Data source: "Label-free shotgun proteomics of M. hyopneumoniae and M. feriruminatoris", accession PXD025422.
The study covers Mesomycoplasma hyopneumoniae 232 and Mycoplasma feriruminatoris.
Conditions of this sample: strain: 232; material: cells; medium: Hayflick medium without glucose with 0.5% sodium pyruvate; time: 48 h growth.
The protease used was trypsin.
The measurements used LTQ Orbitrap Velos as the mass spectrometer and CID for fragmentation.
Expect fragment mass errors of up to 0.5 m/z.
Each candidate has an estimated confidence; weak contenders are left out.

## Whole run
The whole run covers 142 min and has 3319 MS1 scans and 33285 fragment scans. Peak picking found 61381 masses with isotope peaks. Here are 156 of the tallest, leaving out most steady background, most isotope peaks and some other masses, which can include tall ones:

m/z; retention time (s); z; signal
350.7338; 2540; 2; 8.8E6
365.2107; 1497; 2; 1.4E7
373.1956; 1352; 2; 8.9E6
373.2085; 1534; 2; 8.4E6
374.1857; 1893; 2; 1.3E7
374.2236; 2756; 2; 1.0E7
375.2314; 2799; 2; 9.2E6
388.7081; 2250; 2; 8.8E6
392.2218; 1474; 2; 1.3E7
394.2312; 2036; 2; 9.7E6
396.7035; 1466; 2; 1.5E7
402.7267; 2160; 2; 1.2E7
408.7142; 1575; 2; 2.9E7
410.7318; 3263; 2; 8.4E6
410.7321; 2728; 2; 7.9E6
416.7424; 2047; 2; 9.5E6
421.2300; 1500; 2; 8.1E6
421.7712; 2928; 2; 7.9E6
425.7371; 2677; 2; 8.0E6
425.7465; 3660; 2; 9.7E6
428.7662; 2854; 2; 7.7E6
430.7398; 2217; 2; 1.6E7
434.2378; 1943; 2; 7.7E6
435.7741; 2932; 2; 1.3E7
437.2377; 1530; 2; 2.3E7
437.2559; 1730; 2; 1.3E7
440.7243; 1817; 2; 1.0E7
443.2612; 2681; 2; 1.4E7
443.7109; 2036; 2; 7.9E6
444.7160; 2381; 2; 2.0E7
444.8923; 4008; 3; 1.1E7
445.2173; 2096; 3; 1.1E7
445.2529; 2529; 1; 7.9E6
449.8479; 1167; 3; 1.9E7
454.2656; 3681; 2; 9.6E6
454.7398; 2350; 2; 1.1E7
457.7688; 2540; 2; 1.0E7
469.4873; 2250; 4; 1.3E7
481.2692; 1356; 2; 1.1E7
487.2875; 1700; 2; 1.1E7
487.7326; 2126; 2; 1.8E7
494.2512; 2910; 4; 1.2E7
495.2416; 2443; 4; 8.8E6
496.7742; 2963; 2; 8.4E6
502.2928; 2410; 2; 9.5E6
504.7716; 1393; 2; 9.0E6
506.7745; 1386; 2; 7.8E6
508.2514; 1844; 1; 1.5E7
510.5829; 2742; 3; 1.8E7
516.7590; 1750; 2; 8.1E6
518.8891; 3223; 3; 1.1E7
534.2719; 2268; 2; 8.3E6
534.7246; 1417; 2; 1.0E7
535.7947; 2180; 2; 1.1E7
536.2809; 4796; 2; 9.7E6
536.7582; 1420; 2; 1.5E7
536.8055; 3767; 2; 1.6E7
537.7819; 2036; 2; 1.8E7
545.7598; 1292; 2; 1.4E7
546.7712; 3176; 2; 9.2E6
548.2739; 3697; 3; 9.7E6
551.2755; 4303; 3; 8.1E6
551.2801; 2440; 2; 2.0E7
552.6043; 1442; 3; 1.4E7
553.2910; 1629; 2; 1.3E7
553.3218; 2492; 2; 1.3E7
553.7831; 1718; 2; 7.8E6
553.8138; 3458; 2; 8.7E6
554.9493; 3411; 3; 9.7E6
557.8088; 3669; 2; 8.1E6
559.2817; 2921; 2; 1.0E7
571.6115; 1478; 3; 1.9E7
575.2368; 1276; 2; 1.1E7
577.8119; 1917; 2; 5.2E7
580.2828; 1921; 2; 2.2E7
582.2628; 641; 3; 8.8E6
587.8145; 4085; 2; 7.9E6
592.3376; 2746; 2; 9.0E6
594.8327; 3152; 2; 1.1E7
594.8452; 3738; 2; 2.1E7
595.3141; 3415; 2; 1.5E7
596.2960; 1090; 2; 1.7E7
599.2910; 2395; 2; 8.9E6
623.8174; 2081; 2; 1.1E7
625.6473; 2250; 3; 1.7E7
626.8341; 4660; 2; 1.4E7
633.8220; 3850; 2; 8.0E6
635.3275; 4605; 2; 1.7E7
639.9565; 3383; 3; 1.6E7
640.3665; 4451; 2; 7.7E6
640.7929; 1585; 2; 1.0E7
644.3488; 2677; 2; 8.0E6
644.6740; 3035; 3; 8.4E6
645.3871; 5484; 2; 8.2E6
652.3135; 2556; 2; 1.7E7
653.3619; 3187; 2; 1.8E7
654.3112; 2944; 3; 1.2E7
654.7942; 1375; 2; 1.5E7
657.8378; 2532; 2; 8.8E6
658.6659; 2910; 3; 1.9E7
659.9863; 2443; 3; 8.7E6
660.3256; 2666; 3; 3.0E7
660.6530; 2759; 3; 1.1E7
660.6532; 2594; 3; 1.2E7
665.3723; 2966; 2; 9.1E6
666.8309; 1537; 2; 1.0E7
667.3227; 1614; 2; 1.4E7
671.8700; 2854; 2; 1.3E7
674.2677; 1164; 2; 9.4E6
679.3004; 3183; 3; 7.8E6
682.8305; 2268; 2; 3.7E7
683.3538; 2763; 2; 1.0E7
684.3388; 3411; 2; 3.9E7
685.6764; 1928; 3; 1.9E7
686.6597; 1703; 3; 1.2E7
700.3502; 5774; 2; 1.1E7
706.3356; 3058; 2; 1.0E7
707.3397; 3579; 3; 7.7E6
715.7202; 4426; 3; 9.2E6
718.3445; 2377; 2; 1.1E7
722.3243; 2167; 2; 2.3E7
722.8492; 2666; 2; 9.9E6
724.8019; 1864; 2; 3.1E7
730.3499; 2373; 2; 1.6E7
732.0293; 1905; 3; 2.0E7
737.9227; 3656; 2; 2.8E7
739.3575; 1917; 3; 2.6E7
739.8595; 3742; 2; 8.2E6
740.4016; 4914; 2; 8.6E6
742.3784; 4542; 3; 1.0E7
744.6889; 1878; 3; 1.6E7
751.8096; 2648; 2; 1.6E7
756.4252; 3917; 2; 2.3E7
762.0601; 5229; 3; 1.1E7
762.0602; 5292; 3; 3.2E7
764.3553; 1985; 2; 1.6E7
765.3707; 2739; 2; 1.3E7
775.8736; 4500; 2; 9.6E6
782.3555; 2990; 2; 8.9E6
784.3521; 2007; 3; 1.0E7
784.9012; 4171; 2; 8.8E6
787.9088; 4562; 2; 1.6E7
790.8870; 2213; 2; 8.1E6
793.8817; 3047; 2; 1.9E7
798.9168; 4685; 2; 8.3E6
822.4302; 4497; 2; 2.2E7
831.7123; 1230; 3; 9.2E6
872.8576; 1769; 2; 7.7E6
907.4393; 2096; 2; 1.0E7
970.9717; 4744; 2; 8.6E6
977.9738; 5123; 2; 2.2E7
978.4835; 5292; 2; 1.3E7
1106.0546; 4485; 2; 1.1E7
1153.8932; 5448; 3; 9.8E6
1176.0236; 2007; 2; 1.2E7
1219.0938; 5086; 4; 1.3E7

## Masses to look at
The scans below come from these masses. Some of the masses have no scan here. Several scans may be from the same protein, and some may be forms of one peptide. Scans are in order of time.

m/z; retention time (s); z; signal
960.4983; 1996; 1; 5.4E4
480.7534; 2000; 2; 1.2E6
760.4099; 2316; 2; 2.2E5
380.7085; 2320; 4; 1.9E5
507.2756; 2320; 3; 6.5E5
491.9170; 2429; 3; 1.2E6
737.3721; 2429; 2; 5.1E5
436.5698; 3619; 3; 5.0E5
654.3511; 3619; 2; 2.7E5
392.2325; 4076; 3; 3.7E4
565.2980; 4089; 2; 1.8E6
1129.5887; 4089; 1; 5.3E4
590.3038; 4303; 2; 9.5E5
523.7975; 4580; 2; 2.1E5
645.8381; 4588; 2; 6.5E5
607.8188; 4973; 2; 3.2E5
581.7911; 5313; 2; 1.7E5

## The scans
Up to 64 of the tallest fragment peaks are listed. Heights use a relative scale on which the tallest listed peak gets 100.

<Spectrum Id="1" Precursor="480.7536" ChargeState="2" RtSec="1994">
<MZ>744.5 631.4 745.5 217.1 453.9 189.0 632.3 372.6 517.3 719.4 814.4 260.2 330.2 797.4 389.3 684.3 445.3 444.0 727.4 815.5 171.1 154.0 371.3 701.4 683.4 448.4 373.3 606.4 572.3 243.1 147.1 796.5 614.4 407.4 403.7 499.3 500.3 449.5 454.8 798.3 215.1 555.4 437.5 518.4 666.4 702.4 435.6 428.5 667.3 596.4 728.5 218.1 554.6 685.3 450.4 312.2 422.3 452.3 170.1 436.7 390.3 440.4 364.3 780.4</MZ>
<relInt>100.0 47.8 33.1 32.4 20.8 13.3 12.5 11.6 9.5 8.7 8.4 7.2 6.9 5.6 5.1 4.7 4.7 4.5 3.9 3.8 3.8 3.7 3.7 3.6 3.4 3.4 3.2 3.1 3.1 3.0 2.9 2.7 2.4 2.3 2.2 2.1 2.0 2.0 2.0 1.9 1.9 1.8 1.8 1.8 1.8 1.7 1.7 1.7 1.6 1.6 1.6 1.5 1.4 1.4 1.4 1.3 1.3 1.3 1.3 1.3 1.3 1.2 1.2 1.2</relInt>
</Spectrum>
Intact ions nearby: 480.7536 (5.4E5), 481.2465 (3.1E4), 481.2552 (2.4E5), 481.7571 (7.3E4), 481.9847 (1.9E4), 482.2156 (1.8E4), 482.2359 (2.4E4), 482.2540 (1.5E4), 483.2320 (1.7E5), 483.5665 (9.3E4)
Rank 1: SELNQEIK
Assignment confidence: 99%
Runners-up: none found
Source protein: Small ribosomal subunit protein uS4 (rpsD, Q5ZZW4, Mesomycoplasma hyopneumoniae)
Fragment annotation: 147.1 -> y1 +K | 260.2 -> y2 +I | 389.3 -> y3 +E | 517.3 -> y4 +Q | 631.4 -> y5 +N | 744.5 -> y6 +L | 372.6 -> y6^2+ | 217.1 -> b2 +SE | 330.2 -> b3 +L | 572.3 -> b5 +NQ | 701.4 -> b6 +E | 814.4 -> b7 +I | 243.1 -> y2-17 | 371.3 -> y3-18 | 499.3 -> y4-18 | 614.4 -> y5-17 | 727.4 -> y6-17 | 683.4 -> b6-18 | 684.3 -> b6-17 | 796.5 -> b7-18 | 797.4 -> b7-17 | 189.0 -> a2 | 390.3 -> y3 13C | 518.4 -> y4 13C | 632.3 -> y5 13C | 685.3 -> b6-17 13C | 702.4 -> b6 13C | 728.5 -> y6-17 13C | 745.5 -> y6 13C | 798.3 -> b7-17 13C | 815.5 -> b7 13C

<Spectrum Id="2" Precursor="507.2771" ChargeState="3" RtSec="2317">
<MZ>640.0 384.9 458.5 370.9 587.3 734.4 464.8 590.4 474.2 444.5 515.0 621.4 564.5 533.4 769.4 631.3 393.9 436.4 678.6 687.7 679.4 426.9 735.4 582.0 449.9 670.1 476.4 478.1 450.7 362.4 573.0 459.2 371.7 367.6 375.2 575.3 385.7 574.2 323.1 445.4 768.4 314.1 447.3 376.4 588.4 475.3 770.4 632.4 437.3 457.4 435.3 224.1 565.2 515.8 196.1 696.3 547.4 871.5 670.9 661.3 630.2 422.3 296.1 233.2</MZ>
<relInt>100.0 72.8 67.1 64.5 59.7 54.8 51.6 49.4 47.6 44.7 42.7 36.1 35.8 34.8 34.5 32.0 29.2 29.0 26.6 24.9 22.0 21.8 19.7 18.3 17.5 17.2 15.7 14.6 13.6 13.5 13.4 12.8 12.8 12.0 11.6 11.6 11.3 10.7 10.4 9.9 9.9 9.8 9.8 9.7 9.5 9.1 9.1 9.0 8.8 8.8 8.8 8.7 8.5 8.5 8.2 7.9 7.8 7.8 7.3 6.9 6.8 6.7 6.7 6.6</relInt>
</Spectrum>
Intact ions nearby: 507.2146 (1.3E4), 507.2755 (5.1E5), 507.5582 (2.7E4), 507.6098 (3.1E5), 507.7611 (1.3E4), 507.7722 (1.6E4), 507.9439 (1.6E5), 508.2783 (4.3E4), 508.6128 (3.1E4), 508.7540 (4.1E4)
Rank 1: QLVNHGHFLVNNK
Assignment confidence: 99%
Runners-up: none found
Source protein: Small ribosomal subunit protein uS4 (rpsD, Q5ZZW4, Mesomycoplasma hyopneumoniae)
Fragment annotation: 375.2 -> y3 +NNK | 474.2 -> y4 +V | 587.3 -> y5 +L | 734.4 -> y6 +F | 367.6 -> y6^2+ | 871.5 -> y7 +H | 436.4 -> y7^2+ | 533.4 -> y9^2+ +HG | 590.4 -> y10^2+ +N | 640.0 -> y11^2+ +V | 696.3 -> y12^2+ +L | 630.2 -> b11^2+ | 224.1 -> b2-18 | 323.1 -> b3-18 | 575.3 -> b5-17 | 384.9 -> b7-18^2+ | 464.8 -> y8^2+ or y12^3+ | 475.3 -> y4 13C | 588.4 -> y5 13C | 735.4 -> y6 13C

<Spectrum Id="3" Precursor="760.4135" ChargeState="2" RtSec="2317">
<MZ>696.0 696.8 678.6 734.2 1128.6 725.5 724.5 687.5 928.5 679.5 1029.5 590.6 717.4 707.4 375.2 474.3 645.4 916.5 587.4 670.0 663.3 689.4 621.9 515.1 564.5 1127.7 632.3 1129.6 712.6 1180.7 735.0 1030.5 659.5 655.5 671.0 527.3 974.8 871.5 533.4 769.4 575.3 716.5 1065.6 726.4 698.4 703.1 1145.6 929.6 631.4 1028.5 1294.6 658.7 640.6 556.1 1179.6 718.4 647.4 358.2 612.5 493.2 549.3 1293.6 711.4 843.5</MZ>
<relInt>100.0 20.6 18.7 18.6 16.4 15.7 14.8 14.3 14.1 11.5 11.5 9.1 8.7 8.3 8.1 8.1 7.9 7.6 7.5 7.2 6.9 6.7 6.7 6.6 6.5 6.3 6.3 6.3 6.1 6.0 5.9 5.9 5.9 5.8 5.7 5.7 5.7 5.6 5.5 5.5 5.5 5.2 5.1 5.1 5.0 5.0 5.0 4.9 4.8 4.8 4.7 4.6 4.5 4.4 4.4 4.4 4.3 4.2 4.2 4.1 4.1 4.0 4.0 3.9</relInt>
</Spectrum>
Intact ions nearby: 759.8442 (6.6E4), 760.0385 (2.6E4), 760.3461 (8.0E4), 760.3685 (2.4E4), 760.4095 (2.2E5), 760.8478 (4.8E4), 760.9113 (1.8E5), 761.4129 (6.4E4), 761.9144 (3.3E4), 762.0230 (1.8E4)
Same neutral mass as scan 2, in a different charge state and at about the same time. Shared peaks include scan 2's y3, y4, y5, y6, y7, y10^2+ and y12^2+.
Rank 1: QLVNHGHFLVNNK
Assignment confidence: 99%
Runners-up: none found
Source protein: Small ribosomal subunit protein uS4 (rpsD, Q5ZZW4, Mesomycoplasma hyopneumoniae)
Fragment annotation: 375.2 -> y3 +NNK | 474.3 -> y4 +V | 587.4 -> y5 +L | 734.2 -> y6 +F | 871.5 -> y7 +H | 928.5 -> y8 +G | 1065.6 -> y9 +H | 1179.6 -> y10 +N | 590.6 -> y10^2+ | 696.0 -> y12^2+ +LV | 1145.6 -> b10 | 687.5 -> b12^2+ +NN | 358.2 -> y3-17 | 717.4 -> y6-17 | 575.3 -> b5-17 | 631.4 -> b6-18 | 632.3 -> b6-17 | 769.4 -> b7-17 | 916.5 -> b8-17 | 1028.5 -> b9-18 | 1029.5 -> b9-17 | 1127.7 -> b10-18 | 1128.6 -> b10-17 | 718.4 -> y6-17 13C | 929.6 -> y8 13C | 1030.5 -> b9-17 13C | 1129.6 -> b10-17 13C

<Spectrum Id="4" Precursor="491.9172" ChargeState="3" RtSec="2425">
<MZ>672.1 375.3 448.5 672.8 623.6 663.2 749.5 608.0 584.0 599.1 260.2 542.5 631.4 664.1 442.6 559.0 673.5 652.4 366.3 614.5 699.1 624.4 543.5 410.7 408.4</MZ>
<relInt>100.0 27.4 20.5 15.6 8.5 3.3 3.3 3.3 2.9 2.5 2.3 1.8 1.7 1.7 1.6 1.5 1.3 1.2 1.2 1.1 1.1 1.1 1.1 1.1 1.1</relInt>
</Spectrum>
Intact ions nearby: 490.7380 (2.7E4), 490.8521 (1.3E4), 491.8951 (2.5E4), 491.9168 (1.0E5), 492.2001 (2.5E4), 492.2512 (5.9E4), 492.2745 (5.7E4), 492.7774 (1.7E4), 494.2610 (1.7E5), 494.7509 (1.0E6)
Rank 1: MPERSELNQEIK
Assignment confidence: 99%
Runners-up: none found
Source protein: Small ribosomal subunit protein uS4 (rpsD, Q5ZZW4, Mesomycoplasma hyopneumoniae)
Fragment annotation: 260.2 -> y2 +IK | 623.6 -> y10^2+ | 672.1 -> y11^2+ +P | 448.5 -> y11^3+ | 608.0 -> b10^2+

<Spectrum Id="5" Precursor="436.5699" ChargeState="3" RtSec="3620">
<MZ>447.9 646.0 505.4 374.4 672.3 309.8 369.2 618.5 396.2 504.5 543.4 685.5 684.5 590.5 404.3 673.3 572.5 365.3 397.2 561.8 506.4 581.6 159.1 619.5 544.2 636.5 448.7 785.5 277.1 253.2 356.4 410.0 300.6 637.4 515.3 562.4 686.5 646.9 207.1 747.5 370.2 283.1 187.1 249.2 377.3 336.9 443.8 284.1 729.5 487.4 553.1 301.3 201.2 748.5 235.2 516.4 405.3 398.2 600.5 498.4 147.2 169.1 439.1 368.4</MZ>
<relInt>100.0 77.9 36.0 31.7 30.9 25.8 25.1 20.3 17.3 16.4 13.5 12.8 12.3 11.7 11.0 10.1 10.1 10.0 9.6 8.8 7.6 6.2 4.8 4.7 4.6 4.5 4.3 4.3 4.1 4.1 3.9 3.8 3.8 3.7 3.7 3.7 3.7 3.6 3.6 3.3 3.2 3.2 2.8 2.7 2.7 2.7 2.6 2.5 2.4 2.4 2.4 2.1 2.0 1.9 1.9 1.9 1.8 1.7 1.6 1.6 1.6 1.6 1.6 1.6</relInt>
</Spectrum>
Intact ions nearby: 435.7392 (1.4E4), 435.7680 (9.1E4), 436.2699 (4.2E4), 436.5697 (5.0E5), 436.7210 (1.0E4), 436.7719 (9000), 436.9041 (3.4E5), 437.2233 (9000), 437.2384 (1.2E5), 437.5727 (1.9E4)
Rank 1: QGDIFELTTRK
Assignment confidence: 99%
Runners-up: none found
Source protein: Small ribosomal subunit protein uS4 (rpsD, Q5ZZW4, Mesomycoplasma hyopneumoniae)
Fragment annotation: 404.3 -> y3 +TRK | 505.4 -> y4 +T | 618.5 -> y5 +L | 309.8 -> y5^2+ | 747.5 -> y6 +E | 374.4 -> y6^2+ | 447.9 -> y7^2+ +F | 504.5 -> y8^2+ +I | 561.8 -> y9^2+ +D | 590.5 -> y10^2+ +G | 487.4 -> y4-18 | 365.3 -> y6-18^2+ | 283.1 -> b3-18 | 396.2 -> b4-18 | 543.4 -> b5-18 | 672.3 -> b6-18 | 572.5 -> b10-18^2+ | 405.3 -> y3 13C | 506.4 -> y4 13C | 544.2 -> b5-18 13C | 619.5 -> y5 13C | 673.3 -> b6-18 13C | 748.5 -> y6 13C

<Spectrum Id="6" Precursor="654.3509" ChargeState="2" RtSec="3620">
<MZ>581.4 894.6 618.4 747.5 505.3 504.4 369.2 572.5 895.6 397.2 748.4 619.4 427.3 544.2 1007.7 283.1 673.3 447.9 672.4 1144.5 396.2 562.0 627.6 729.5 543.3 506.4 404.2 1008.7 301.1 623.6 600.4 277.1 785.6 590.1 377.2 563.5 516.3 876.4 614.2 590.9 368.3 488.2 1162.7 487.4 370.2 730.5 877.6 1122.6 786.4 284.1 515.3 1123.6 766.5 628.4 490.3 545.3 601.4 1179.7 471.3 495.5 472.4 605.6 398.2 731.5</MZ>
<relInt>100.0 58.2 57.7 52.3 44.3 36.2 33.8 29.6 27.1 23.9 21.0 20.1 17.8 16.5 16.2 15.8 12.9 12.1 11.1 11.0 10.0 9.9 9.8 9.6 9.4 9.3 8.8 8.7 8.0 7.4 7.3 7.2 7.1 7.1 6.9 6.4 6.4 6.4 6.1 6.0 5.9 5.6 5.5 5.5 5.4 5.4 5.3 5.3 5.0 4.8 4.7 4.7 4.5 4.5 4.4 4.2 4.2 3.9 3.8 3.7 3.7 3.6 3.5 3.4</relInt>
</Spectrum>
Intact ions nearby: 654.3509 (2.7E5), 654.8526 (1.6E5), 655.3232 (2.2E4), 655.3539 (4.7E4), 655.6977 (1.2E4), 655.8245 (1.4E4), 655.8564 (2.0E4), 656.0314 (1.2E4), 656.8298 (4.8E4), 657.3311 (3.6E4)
Same neutral mass as scan 5, at another charge and at about the same time. The peaks in common include that scan's y3, y4, y5, y6, y7^2+, y8^2+ and y9^2+.
Rank 1: QGDIFELTTRK
Assignment confidence: 99%
Runners-up: none found
Source protein: Small ribosomal subunit protein uS4 (rpsD, Q5ZZW4, Mesomycoplasma hyopneumoniae)
Fragment annotation: 404.2 -> y3 +TRK | 505.3 -> y4 +T | 618.4 -> y5 +L | 747.5 -> y6 +E | 894.6 -> y7 +F | 447.9 -> y7^2+ | 1007.7 -> y8 +I | 504.4 -> y8^2+ | 1122.6 -> y9 +D | 562.0 -> y9^2+ | 1179.7 -> y10 +G | 301.1 -> b3 +QGD | 487.4 -> y4-18 | 488.2 -> y4-17 | 600.4 -> y5-18 | 729.5 -> y6-18 | 1162.7 -> y10-17 | 283.1 -> b3-18 | 396.2 -> b4-18 | 397.2 -> b4-17 | 543.3 -> b5-18 | 544.2 -> b5-17 | 672.4 -> b6-18 | 673.3 -> b6-17 | 1144.5 -> b10-17 | 581.4 -> b10^2+ or y10-18^2+ | 398.2 -> b4-17 13C | 506.4 -> y4 13C | 545.3 -> b5-17 13C | 619.4 -> y5 13C | 748.4 -> y6 13C | 895.6 -> y7 13C | 1008.7 -> y8 13C | 1123.6 -> y9 13C

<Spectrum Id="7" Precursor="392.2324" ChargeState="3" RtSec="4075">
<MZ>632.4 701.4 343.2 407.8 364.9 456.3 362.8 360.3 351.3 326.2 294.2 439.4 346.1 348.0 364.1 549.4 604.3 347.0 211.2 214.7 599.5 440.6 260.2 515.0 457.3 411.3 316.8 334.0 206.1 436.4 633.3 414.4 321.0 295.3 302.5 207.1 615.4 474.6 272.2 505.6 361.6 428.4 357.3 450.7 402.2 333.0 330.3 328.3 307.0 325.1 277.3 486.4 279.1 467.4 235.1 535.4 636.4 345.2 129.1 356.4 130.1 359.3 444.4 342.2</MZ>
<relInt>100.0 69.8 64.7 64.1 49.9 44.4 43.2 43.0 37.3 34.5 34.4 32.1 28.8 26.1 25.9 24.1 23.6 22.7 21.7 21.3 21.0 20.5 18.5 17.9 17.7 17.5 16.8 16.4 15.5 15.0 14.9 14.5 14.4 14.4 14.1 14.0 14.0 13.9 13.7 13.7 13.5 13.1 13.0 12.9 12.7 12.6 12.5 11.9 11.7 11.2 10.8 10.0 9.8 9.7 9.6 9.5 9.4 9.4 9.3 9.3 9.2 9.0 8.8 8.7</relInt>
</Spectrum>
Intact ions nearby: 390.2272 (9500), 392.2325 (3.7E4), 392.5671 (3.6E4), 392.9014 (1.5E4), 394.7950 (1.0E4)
Rank 1: KVDIPSFQLK
Assignment confidence: 75%
Runners-up: something else (confidence 25%)
Source protein: Small ribosomal subunit protein uS4 (rpsD, Q5ZZW4, Mesomycoplasma hyopneumoniae), if the peptide is right
Fragment annotation: 260.2 -> y2 +LK | 535.4 -> y4 +FQ | 360.3 -> y6^2+ +PS | 474.6 -> y8^2+ +DI | 343.2 -> b3 +KVD | 456.3 -> b4 +I | 277.3 -> b5^2+ +P | 321.0 -> b6^2+ +S | 515.0 -> b9^2+ or y9-18^2+ | 457.3 -> b4 13C

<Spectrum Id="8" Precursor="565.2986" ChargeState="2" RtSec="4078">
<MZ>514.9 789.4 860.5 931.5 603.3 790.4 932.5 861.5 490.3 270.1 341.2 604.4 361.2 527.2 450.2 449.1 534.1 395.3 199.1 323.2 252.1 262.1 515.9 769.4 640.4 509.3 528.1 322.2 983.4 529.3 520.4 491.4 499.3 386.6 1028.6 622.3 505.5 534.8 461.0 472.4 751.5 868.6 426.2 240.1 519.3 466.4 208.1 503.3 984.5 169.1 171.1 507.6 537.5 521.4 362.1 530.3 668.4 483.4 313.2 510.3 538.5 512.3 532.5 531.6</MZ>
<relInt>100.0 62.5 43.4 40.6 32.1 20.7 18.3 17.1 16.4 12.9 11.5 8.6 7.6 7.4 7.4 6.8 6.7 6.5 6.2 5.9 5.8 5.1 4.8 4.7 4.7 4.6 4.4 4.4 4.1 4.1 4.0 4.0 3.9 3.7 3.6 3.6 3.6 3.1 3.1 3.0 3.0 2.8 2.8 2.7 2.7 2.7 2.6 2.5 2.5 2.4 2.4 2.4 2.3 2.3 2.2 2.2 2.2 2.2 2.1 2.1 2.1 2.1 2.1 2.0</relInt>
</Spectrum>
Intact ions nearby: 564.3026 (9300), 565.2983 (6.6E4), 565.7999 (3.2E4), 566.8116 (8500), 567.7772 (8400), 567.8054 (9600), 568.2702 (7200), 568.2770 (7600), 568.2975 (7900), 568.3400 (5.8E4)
Rank 1: TPAAWLEVDK
Assignment confidence: 99%
Runners-up: none found
Source protein: Small ribosomal subunit protein uS4 (rpsD, Q5ZZW4, Mesomycoplasma hyopneumoniae)
Fragment annotation: 262.1 -> y2 +DK | 361.2 -> y3 +V | 490.3 -> y4 +E | 603.3 -> y5 +L | 789.4 -> y6 +W | 860.5 -> y7 +A | 931.5 -> y8 +A | 1028.6 -> y9 +P | 514.9 -> y9^2+ | 199.1 -> b2 +TP | 270.1 -> b3 +A | 341.2 -> b4 +A | 527.2 -> b5 +W | 640.4 -> b6 +L | 769.4 -> b7 +E | 868.6 -> b8 +V | 983.4 -> b9 +D | 252.1 -> b3-18 | 323.2 -> b4-18 | 509.3 -> b5-18 | 622.3 -> b6-18 | 171.1 -> a2 | 313.2 -> a4 | 499.3 -> a5 | 362.1 -> y3 13C | 491.4 -> y4 13C | 510.3 -> b5-18 13C | 604.4 -> y5 13C | 790.4 -> y6 13C | 861.5 -> y7 13C | 932.5 -> y8 13C | 984.5 -> b9 13C

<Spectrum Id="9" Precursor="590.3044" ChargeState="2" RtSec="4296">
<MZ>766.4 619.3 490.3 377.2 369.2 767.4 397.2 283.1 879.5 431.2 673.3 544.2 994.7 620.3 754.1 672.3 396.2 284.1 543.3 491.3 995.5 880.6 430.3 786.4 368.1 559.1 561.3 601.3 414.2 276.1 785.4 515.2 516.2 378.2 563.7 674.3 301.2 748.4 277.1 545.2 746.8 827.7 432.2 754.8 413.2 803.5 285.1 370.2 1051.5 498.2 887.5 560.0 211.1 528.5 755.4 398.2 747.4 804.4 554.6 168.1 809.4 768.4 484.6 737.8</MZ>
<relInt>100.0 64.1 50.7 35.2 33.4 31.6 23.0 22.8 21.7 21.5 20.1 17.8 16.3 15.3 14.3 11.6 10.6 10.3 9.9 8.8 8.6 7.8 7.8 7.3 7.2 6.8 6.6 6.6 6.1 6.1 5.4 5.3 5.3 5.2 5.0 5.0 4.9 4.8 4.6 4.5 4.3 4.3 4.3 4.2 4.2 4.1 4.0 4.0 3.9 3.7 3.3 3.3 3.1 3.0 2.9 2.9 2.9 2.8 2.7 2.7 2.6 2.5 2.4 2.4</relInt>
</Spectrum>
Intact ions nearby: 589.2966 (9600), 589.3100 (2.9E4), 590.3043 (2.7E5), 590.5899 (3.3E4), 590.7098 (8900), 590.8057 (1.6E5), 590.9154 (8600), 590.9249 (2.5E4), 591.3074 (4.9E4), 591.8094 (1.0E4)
Compared with scan 6, the neutral mass is about 128.09 Da lighter. The peaks in common include scan 6's b3. Shifted by that mass: that scan's y3 to 276.1 (y2 here), y4 to 377.2 (y3 here), y5 to 490.3 (y4 here), y6 to 619.3 (y5 here), y7 to 766.4 (y6 here).
Rank 1: QGDIFELTTR
Assignment confidence: 99%
Runners-up: none found
Source protein: Small ribosomal subunit protein uS4 (rpsD, Q5ZZW4, Mesomycoplasma hyopneumoniae)
Fragment annotation: 276.1 -> y2 +TR | 377.2 -> y3 +T | 490.3 -> y4 +L | 619.3 -> y5 +E | 766.4 -> y6 +F | 879.5 -> y7 +I | 994.7 -> y8 +D | 1051.5 -> y9 +G | 301.2 -> b3 +QGD | 414.2 -> b4 +I | 561.3 -> b5 +F | 803.5 -> b7 +EL | 601.3 -> y5-18 | 748.4 -> y6-18 | 431.2 -> y7-18^2+ | 168.1 -> b2-18 | 283.1 -> b3-18 | 396.2 -> b4-18 | 397.2 -> b4-17 | 543.3 -> b5-18 | 544.2 -> b5-17 | 672.3 -> b6-18 | 673.3 -> b6-17 | 785.4 -> b7-18 | 786.4 -> b7-17 | 887.5 -> b8-17 | 378.2 -> y3 13C | 398.2 -> b4-17 13C | 491.3 -> y4 13C | 545.2 -> b5-17 13C | 620.3 -> y5 13C | 674.3 -> b6-17 13C | 767.4 -> y6 13C | 880.6 -> y7 13C | 995.5 -> y8 13C

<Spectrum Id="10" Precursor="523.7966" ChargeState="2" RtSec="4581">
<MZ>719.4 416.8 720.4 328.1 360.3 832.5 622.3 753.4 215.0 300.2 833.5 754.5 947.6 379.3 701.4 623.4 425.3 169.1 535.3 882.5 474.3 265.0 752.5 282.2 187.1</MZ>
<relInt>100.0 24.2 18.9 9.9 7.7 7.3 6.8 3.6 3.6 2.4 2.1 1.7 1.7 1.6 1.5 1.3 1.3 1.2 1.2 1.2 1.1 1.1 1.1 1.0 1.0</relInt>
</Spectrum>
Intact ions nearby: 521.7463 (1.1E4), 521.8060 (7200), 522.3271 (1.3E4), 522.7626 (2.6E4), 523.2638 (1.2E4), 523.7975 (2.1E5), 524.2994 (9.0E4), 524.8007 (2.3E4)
Rank 1: VDIPSFQLK
Assignment confidence: 99%
Runners-up: none found
Source protein: Small ribosomal subunit protein uS4 (rpsD, Q5ZZW4, Mesomycoplasma hyopneumoniae)
Fragment annotation: 622.3 -> y5 | 719.4 -> y6 +P | 360.3 -> y6^2+ | 832.5 -> y7 +I | 416.8 -> y7^2+ | 215.0 -> b2 +VD | 328.1 -> b3 +I | 425.3 -> b4 +P | 701.4 -> y6-18 | 882.5 -> b8-18 | 187.1 -> a2 | 300.2 -> a3 | 623.4 -> y5 13C | 720.4 -> y6 13C | 833.5 -> y7 13C

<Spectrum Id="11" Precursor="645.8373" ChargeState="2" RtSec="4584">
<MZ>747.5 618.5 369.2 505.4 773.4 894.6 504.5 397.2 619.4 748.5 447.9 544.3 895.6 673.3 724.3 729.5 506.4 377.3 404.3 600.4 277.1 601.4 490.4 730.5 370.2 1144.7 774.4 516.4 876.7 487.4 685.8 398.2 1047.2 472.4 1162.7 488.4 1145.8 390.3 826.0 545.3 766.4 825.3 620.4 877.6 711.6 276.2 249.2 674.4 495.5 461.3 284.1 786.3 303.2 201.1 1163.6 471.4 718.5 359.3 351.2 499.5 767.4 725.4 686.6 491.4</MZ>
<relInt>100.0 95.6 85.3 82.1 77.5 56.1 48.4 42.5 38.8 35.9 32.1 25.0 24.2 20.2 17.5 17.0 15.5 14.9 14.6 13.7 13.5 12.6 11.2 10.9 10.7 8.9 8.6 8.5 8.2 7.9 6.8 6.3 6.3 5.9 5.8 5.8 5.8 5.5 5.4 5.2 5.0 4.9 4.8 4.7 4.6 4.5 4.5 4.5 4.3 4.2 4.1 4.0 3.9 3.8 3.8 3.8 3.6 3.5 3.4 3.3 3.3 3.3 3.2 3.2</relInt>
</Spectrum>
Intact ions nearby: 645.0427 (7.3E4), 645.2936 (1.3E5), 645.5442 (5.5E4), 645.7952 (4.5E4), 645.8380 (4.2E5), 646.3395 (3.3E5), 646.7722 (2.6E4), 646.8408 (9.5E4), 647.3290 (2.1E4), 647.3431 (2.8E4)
Compared with scan 6, the neutral mass is about 17.03 Da lighter. The peaks in common include that scan's y3, y4, y5, y6, y7, y7^2+ and y8^2+. Moved by the same mass: scan 6's b3 to 284.1.
Rank 1: [Gln->pyro-Glu]-QGDIFELTTRK
Assignment confidence: 99%
Runners-up: none found
Source protein: Small ribosomal subunit protein uS4 (rpsD, Q5ZZW4, Mesomycoplasma hyopneumoniae)
Fragment annotation: 303.2 -> y2 +RK | 404.3 -> y3 +T | 505.4 -> y4 +T | 618.5 -> y5 +L | 747.5 -> y6 +E | 894.6 -> y7 +F | 447.9 -> y7^2+ | 504.5 -> y8^2+ +I | 284.1 -> b3 +[Gln->pyro-Glu]-QGD | 397.2 -> b4 +I | 544.3 -> b5 +F | 673.3 -> b6 +E | 1144.7 -> b10 | 487.4 -> y4-18 | 600.4 -> y5-18 | 729.5 -> y6-18 | 1162.7 -> y10-17 | 369.2 -> a4 | 398.2 -> b4 13C | 506.4 -> y4 13C | 545.3 -> b5 13C | 619.4 -> y5 13C | 674.4 -> b6 13C | 748.5 -> y6 13C | 895.6 -> y7 13C | 1145.8 -> b10 13C | 1163.6 -> y10-17 13C

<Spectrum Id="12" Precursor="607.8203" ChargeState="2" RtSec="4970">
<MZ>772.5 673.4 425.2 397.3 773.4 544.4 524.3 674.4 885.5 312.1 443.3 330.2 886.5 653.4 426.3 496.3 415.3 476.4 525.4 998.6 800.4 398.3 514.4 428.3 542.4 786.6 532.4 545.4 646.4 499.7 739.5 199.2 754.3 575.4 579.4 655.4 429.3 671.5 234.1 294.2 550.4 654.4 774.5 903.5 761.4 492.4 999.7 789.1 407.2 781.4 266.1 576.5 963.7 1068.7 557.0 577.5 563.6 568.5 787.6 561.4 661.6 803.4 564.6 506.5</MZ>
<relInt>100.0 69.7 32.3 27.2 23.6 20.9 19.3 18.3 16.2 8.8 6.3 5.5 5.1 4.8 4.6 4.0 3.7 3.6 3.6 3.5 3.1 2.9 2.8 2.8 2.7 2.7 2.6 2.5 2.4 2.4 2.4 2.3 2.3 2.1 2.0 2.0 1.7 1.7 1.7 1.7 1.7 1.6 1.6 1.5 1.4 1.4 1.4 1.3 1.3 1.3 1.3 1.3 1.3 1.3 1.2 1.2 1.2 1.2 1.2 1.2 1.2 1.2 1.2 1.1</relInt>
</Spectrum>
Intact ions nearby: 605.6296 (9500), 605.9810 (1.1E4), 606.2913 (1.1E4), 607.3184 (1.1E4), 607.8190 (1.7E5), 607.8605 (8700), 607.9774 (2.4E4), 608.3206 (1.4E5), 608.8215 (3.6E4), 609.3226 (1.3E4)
Rank 1: ESLIVEFYSK
Assignment confidence: 99%
Runners-up: none found
Source protein: Small ribosomal subunit protein uS4 (rpsD, Q5ZZW4, Mesomycoplasma hyopneumoniae)
Fragment annotation: 397.3 -> y3 +YSK | 544.4 -> y4 +F | 673.4 -> y5 +E | 772.5 -> y6 +V | 885.5 -> y7 +I | 998.6 -> y8 +L | 499.7 -> y8^2+ | 330.2 -> b3 +ESL | 443.3 -> b4 +I | 542.4 -> b5 +V | 199.2 -> b2-18 | 312.1 -> b3-18 | 425.2 -> b4-18 | 524.3 -> b5-18 | 653.4 -> b6-18 | 800.4 -> b7-18 | 415.3 -> a4 | 514.4 -> a5 | 398.3 -> y3 13C | 545.4 -> y4 13C | 654.4 -> b6-18 13C | 674.4 -> y5 13C | 773.4 -> y6 13C | 886.5 -> y7 13C | 999.7 -> y8 13C

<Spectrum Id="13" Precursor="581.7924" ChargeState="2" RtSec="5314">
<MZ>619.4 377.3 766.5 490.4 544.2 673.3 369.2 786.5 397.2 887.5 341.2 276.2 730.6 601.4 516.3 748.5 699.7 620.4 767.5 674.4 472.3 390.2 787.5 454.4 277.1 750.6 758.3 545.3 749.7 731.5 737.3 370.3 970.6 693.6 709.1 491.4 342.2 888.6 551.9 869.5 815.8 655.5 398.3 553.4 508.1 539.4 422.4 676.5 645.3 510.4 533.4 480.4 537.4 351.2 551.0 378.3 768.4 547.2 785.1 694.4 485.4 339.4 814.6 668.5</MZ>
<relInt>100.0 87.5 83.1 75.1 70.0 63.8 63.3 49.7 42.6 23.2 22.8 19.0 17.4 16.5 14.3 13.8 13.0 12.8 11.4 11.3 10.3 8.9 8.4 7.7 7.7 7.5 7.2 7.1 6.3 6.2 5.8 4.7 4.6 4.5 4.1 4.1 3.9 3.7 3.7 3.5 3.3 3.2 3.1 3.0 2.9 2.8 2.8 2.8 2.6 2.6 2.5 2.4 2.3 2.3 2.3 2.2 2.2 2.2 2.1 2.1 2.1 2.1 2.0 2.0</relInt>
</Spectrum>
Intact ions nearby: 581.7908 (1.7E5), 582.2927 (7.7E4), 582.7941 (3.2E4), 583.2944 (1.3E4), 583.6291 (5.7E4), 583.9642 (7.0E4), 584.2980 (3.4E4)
Against scan 9, this peptide measures about 17.02 Da lighter. Recurring here: scan 9's y2, y3, y4, y5 and y6. Moved by the same mass: scan 9's b4 to 397.2, b5 to 544.2, b7 to 786.5.
Rank 1: [Gln->pyro-Glu]-QGDIFELTTR
Assignment confidence: 99%
Runners-up: none found
Source protein: Small ribosomal subunit protein uS4 (rpsD, Q5ZZW4, Mesomycoplasma hyopneumoniae)
Fragment annotation: 276.2 -> y2 +TR | 377.3 -> y3 +T | 490.4 -> y4 +L | 619.4 -> y5 +E | 766.5 -> y6 +F | 397.2 -> b4 | 544.2 -> b5 +F | 673.3 -> b6 +E | 786.5 -> b7 +L | 887.5 -> b8 +T | 472.3 -> y4-18 | 601.4 -> y5-18 | 748.5 -> y6-18 | 869.5 -> b8-18 | 970.6 -> b9-18 | 369.2 -> a4 | 516.3 -> a5 | 645.3 -> a6 | 378.3 -> y3 13C | 398.3 -> b4 13C | 491.4 -> y4 13C | 545.3 -> b5 13C | 620.4 -> y5 13C | 674.4 -> b6 13C | 749.7 -> y6-18 13C | 767.5 -> y6 13C | 787.5 -> b7 13C | 888.6 -> b8 13C

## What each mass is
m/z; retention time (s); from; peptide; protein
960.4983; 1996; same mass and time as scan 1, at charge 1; SELNQEIK; rpsD
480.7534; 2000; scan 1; SELNQEIK; rpsD
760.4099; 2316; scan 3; QLVNHGHFLVNNK; rpsD
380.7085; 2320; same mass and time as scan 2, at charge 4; QLVNHGHFLVNNK; rpsD
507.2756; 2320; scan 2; QLVNHGHFLVNNK; rpsD
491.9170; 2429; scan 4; MPERSELNQEIK; rpsD
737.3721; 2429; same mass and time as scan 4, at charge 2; MPERSELNQEIK; rpsD
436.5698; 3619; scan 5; QGDIFELTTRK; rpsD
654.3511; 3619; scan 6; QGDIFELTTRK; rpsD
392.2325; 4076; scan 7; KVDIPSFQLK (uncertain); rpsD, if the peptide is right
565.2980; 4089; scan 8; TPAAWLEVDK; rpsD
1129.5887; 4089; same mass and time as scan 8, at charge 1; TPAAWLEVDK; rpsD
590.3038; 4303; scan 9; QGDIFELTTR; rpsD
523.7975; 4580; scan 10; VDIPSFQLK; rpsD
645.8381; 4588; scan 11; [Gln->pyro-Glu]-QGDIFELTTRK; rpsD
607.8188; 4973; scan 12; ESLIVEFYSK; rpsD
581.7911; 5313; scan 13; [Gln->pyro-Glu]-QGDIFELTTR; rpsD

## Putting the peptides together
- Scans 1, 2, 3, 4, 5, 6, 8, 9, 10, 11, 12 and 13: 8 peptides of Small ribosomal subunit protein uS4 (rpsD, Q5ZZW4, Mesomycoplasma hyopneumoniae). These scans cover residues 114-126, 128-147, 165-174 and 184-205 of its 205 residues. Scan 7 may belong here too.